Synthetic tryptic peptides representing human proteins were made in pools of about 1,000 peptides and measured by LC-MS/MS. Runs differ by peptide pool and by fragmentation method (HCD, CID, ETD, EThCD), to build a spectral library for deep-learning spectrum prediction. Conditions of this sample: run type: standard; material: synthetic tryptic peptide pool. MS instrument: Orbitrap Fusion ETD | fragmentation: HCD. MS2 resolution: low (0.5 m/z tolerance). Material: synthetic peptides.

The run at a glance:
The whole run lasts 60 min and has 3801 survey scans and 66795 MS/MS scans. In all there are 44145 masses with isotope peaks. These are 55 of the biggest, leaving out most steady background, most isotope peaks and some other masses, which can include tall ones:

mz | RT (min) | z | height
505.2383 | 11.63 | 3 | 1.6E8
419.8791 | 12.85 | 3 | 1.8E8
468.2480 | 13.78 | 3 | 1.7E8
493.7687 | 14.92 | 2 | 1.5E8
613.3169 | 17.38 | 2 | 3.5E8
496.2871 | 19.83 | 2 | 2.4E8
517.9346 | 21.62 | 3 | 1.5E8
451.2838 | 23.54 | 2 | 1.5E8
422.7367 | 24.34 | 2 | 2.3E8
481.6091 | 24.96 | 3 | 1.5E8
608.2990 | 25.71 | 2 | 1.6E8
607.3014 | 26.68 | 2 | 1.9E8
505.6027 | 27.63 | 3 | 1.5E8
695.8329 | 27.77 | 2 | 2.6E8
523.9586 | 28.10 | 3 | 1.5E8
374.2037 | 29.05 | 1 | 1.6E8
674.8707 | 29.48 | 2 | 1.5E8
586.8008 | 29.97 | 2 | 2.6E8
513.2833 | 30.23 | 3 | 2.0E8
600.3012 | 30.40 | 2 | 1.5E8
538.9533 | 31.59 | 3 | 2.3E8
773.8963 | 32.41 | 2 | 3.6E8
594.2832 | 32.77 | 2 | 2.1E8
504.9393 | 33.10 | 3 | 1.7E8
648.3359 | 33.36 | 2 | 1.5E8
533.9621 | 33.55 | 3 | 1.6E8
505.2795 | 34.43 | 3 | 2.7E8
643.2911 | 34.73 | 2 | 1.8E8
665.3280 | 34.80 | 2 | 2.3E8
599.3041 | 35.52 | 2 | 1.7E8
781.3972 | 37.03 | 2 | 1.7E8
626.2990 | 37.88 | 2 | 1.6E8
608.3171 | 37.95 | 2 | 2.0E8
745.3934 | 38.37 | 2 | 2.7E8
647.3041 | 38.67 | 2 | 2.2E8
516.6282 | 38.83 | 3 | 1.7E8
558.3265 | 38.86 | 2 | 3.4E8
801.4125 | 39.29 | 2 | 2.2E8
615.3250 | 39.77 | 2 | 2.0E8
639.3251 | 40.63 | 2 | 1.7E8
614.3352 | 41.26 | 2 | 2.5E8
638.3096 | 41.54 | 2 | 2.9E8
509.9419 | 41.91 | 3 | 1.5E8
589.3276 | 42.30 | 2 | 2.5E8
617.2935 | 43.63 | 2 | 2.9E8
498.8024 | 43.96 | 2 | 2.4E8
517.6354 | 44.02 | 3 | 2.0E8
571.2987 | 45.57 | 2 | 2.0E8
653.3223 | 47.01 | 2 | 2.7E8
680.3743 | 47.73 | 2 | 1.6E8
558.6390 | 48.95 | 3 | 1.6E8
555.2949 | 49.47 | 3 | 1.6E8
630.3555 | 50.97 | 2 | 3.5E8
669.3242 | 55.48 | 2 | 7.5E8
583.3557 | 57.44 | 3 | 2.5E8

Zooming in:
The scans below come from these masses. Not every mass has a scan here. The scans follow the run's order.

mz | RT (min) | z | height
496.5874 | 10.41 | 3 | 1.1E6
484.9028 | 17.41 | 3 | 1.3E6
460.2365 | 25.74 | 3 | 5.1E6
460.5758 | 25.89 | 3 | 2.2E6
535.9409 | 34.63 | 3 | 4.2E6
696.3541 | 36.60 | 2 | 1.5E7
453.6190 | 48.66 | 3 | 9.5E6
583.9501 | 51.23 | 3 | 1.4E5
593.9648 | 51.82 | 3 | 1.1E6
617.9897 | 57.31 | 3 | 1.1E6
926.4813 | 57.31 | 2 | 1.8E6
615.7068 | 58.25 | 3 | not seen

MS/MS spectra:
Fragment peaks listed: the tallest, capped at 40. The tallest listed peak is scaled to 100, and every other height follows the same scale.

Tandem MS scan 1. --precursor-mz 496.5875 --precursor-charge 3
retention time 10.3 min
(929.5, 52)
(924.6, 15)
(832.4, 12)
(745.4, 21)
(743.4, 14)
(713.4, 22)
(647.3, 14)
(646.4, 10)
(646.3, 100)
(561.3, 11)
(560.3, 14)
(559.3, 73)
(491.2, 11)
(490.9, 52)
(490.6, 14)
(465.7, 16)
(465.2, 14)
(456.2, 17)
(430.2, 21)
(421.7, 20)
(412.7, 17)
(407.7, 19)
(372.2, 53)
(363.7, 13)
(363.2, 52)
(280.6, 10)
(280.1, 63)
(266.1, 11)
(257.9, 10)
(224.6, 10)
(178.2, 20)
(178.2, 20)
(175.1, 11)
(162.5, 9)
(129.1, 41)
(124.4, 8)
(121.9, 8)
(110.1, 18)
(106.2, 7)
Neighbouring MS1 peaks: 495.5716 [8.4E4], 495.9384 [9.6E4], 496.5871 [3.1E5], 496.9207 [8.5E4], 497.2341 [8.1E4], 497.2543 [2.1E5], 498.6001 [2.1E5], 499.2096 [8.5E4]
Assignments: a2 129.1, y1 175.1, y4++ 266.1, b6++ 280.1, y6++ 372.2, y8-H2O++ 456.2, y8++ 465.7, prec-H2O+++ 490.9, b6 559.3, b6 iso1 560.3, y6 743.4, b8 745.4, y8 929.5
Suggested sequence: GVDEASADLVVWAR (confidence 0.75)

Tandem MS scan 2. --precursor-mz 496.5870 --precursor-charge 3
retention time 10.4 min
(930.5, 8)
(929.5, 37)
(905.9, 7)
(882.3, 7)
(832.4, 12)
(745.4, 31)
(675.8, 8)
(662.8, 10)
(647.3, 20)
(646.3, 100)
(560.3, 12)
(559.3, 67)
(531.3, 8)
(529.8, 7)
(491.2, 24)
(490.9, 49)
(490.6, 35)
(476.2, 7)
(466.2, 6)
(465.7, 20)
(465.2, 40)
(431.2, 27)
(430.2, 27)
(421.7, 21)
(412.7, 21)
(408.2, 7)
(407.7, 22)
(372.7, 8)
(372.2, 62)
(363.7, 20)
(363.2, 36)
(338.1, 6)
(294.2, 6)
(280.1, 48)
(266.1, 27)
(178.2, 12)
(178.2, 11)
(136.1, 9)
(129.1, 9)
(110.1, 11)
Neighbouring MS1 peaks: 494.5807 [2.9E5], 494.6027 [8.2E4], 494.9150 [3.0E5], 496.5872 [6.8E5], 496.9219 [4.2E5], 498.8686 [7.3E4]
Assignments: a2 129.1, y4++ 266.1, b6++ 280.1, y6++ 372.2, y8++ 465.2, prec-H2O+++ 490.9, y4 531.3, b6 559.3, b6 iso1 560.3, b8 745.4, y8 929.5, y8 iso1 930.5
Suggested sequence: GVDEASADLVVWAR (confidence 0.60)

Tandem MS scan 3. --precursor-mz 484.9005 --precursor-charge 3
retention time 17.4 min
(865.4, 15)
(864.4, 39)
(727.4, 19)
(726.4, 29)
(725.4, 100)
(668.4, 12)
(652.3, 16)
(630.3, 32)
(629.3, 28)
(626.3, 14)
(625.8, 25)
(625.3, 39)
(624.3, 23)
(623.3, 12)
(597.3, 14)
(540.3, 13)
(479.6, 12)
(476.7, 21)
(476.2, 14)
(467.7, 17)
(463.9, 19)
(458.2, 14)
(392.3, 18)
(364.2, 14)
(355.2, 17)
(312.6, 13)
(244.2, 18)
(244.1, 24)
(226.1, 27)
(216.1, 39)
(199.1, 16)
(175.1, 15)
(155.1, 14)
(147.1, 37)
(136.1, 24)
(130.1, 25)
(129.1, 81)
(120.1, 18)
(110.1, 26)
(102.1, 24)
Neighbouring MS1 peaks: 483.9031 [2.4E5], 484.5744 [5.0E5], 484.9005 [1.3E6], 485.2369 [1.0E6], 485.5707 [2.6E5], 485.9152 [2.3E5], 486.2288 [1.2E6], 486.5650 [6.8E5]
Assignments: a1 102.1, immonium F 120.1, y1-H2O 129.1, y1 147.1, y5++ 355.2, y7++ 476.7, y9++ 597.3, b6-H2O 725.4, b6-H2O iso1 726.4
Suggested sequence: EELQQDMQRFK at M+1 (confidence 0.60)

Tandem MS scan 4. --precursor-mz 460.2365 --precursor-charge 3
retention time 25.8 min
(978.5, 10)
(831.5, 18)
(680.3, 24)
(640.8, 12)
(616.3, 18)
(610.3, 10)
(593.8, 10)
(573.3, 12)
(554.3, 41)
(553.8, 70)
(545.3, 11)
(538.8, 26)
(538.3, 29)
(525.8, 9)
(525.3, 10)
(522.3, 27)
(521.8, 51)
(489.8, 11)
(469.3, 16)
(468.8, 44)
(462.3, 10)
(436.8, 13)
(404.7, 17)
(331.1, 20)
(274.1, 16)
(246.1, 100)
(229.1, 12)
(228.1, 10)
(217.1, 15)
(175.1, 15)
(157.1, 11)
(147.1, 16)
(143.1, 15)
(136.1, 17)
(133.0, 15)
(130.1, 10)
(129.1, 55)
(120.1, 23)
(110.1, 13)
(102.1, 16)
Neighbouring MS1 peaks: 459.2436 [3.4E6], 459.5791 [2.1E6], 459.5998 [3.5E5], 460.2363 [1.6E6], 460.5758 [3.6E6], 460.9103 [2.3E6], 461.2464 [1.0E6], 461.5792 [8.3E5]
Assignments: immonium F 120.1, b2++ 136.1, y1-H2O 157.1, y1 175.1, y11++ 489.8, y12++ 525.3, y13++ 553.8, b10 831.5, y11 978.5
Suggested sequence: NRGAGGFGGGGGTRR at M+2 (confidence 0.99)

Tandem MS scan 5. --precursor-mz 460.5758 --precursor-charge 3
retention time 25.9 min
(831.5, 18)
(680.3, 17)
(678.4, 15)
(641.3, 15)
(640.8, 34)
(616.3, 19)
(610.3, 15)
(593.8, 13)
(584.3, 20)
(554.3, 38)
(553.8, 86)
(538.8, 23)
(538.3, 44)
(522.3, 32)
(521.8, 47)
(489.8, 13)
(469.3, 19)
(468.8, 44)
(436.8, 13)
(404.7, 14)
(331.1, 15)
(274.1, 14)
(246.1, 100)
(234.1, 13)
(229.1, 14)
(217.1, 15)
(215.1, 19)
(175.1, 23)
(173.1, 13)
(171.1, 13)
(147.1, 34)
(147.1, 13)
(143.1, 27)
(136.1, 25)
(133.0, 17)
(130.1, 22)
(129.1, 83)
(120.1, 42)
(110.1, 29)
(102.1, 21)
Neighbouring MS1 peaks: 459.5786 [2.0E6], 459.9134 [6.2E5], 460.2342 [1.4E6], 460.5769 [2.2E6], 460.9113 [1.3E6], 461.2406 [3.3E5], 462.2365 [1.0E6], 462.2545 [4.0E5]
Assignments: immonium F 120.1, b2++ 136.1, y1 175.1, y11++ 489.8, y13++ 553.8, b10 831.5
Suggested sequence: NRGAGGFGGGGGTRR at M+3 (confidence 0.60) or RM[Oxidation]SVNC[Carbamidomethyl]EKLVK (confidence 0.15)

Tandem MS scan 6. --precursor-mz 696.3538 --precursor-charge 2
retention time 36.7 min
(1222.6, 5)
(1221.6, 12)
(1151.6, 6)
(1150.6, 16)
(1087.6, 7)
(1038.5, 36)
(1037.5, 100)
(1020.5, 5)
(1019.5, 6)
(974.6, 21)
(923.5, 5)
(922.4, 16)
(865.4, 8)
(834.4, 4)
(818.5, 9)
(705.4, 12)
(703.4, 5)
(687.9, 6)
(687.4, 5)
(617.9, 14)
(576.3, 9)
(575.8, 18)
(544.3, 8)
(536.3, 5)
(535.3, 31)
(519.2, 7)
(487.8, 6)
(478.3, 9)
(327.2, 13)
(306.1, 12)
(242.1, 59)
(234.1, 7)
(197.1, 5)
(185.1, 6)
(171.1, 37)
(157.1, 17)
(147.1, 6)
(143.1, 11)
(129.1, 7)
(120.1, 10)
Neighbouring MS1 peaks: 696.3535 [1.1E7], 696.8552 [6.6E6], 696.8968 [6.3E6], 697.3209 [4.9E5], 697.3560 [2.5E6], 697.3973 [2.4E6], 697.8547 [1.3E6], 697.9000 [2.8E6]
Assignments: y1-H2O 129.1, y1 147.1, y2 234.1, b2 242.1, a3 327.2, y9++ 519.2, y5 535.3, y5 iso1 536.3, b9++ 544.3, y10++ 575.8, prec-H2O++ 687.4, b6-NH3 703.4, y9-H2O 1019.5, y9 1037.5, y9 iso1 1038.5, b9 1087.6, y10 1150.6, y10 iso1 1151.6
Suggested sequence: KLLNNHHDDASK (confidence 0.85)

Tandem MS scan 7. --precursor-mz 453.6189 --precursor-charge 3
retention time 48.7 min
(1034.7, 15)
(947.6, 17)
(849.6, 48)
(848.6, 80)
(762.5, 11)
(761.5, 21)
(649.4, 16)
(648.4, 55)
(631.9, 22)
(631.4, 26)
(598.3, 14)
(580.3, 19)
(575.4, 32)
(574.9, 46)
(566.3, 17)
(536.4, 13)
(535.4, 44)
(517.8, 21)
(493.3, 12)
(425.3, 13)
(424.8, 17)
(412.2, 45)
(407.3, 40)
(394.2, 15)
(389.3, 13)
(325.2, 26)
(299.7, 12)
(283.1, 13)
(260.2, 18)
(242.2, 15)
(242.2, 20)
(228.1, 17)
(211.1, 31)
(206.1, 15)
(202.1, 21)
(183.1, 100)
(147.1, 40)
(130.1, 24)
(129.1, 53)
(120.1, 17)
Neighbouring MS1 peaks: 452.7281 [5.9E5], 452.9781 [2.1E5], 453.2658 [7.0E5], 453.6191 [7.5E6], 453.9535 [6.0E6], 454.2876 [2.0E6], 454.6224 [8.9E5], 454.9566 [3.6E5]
Assignments: y1-H2O 129.1, y1 147.1, y2-H2O 242.2, y2 260.2, b6++ 299.7, y5-NH3 631.4, y5 648.4, y5 iso1 649.4, y6 761.5, y6 iso1 762.5
Suggested sequence: TALAIKIMEKIK (confidence 0.70)

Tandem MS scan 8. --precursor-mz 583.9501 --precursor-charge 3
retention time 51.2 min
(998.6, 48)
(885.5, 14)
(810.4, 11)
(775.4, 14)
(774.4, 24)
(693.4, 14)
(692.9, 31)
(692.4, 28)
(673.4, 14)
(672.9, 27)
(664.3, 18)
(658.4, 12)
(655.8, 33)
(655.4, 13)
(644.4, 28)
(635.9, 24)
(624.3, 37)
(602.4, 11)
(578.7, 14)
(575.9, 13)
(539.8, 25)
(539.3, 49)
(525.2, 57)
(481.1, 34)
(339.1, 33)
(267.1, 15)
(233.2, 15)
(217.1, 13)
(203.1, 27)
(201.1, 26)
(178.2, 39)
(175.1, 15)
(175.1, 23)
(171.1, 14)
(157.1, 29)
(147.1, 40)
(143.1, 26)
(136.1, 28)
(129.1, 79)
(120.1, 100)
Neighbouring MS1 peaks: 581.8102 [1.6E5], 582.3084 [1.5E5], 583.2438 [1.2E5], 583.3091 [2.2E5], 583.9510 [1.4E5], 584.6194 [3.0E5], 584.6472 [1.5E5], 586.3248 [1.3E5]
Assignments: immonium F 120.1, y1-H2O or b2++ 129.1, immonium Y 136.1, y1 147.1, y2-NH3 201.1, b3++ or y4++ 203.1, b8+++ 339.1, b5 624.3, y6 664.3, y12++ or b11++ 673.4, b7 885.5
Suggested sequence: KKM[Oxidation]YGC[Carbamidomethyl]TEAFLADAK at M+1 (confidence 0.95)

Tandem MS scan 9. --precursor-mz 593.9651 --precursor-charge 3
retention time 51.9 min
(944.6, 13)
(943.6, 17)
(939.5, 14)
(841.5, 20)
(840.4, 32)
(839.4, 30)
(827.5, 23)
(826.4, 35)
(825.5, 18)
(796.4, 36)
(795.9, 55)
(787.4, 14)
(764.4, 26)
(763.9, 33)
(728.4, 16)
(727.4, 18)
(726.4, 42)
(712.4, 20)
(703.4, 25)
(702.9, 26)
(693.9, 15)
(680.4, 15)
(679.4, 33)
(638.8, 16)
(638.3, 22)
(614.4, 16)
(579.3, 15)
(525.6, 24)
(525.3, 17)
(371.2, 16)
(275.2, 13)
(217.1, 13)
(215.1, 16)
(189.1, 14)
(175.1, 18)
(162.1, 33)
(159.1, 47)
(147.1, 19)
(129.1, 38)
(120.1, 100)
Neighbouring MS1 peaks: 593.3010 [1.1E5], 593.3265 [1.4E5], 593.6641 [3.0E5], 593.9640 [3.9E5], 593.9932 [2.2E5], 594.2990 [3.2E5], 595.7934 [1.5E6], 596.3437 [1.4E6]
Assignments: y1-H2O 129.1, y1 147.1, a2 189.1, b2 217.1, b11++ 579.3, b13-H2O++ 693.9, b13++ 702.9, y13++ 726.4
Suggested sequence: SEIPSTIVSKNM[Oxidation]TNDK (confidence 0.35) or AVASSC[Carbamidomethyl]SYLHEASLKR at M+1 (confidence 0.10)

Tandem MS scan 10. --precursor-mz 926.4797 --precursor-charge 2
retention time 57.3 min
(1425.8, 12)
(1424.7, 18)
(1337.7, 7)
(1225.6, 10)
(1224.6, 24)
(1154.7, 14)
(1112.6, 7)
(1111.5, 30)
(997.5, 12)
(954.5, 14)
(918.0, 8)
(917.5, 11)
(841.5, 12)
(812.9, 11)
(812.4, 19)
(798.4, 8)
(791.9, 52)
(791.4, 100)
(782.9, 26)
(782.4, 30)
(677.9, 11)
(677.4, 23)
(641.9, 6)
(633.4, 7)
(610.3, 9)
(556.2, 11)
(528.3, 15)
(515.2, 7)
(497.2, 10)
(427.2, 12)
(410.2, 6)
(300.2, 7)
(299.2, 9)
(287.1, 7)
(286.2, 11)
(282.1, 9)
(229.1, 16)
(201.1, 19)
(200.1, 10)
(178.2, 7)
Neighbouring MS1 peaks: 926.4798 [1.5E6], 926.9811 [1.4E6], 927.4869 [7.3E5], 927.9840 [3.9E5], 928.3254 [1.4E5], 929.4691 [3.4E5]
Assignments: b2 201.1, y3-NH3 410.2, y3 427.2, y4 528.3, y13++ 641.9, y7 798.4, prec-H2O++ 917.5, b10 997.5, b12 1111.5, b15 1425.8
Suggested sequence: EARNVVAVGTGGRGTHDR (confidence 0.85)

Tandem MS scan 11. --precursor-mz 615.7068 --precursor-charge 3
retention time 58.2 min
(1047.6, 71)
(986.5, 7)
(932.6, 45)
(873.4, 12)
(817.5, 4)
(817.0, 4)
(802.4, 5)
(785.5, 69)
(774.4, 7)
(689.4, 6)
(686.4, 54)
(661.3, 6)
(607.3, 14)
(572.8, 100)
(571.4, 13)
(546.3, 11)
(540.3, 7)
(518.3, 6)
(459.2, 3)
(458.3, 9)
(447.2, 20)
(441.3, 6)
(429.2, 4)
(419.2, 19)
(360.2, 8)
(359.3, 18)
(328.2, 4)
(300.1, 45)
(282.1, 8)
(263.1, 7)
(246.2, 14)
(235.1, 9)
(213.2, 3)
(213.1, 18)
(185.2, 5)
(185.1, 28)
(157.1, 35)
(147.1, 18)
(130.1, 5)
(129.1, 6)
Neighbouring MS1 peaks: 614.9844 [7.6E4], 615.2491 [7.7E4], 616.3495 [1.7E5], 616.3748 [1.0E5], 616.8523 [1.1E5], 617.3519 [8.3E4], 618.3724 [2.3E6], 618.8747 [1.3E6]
Assignments: y1-H2O 129.1, y1 147.1, y11++ 572.8, y6 661.3, y7 774.4, y9 932.6
Suggested sequence: SLTTLGKVISALAEVSKK (confidence 0.90)

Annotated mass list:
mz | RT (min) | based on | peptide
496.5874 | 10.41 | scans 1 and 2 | GVDEASADLVVWAR (uncertain)
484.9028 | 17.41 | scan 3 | EELQQDMQRFK at M+1 (uncertain)
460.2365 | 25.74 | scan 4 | NRGAGGFGGGGGTRR at M+2
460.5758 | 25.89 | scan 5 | NRGAGGFGGGGGTRR at M+3 (uncertain)
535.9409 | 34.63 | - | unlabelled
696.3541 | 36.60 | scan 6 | KLLNNHHDDASK
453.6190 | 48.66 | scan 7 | TALAIKIMEKIK (uncertain)
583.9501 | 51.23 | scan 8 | KKM[Oxidation]YGC[Carbamidomethyl]TEAFLADAK at M+1
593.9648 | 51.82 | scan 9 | SEIPSTIVSKNM[Oxidation]TNDK (only a guess)
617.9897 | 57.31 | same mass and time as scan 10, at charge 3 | EARNVVAVGTGGRGTHDR
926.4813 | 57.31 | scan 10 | EARNVVAVGTGGRGTHDR
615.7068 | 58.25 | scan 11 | SLTTLGKVISALAEVSKK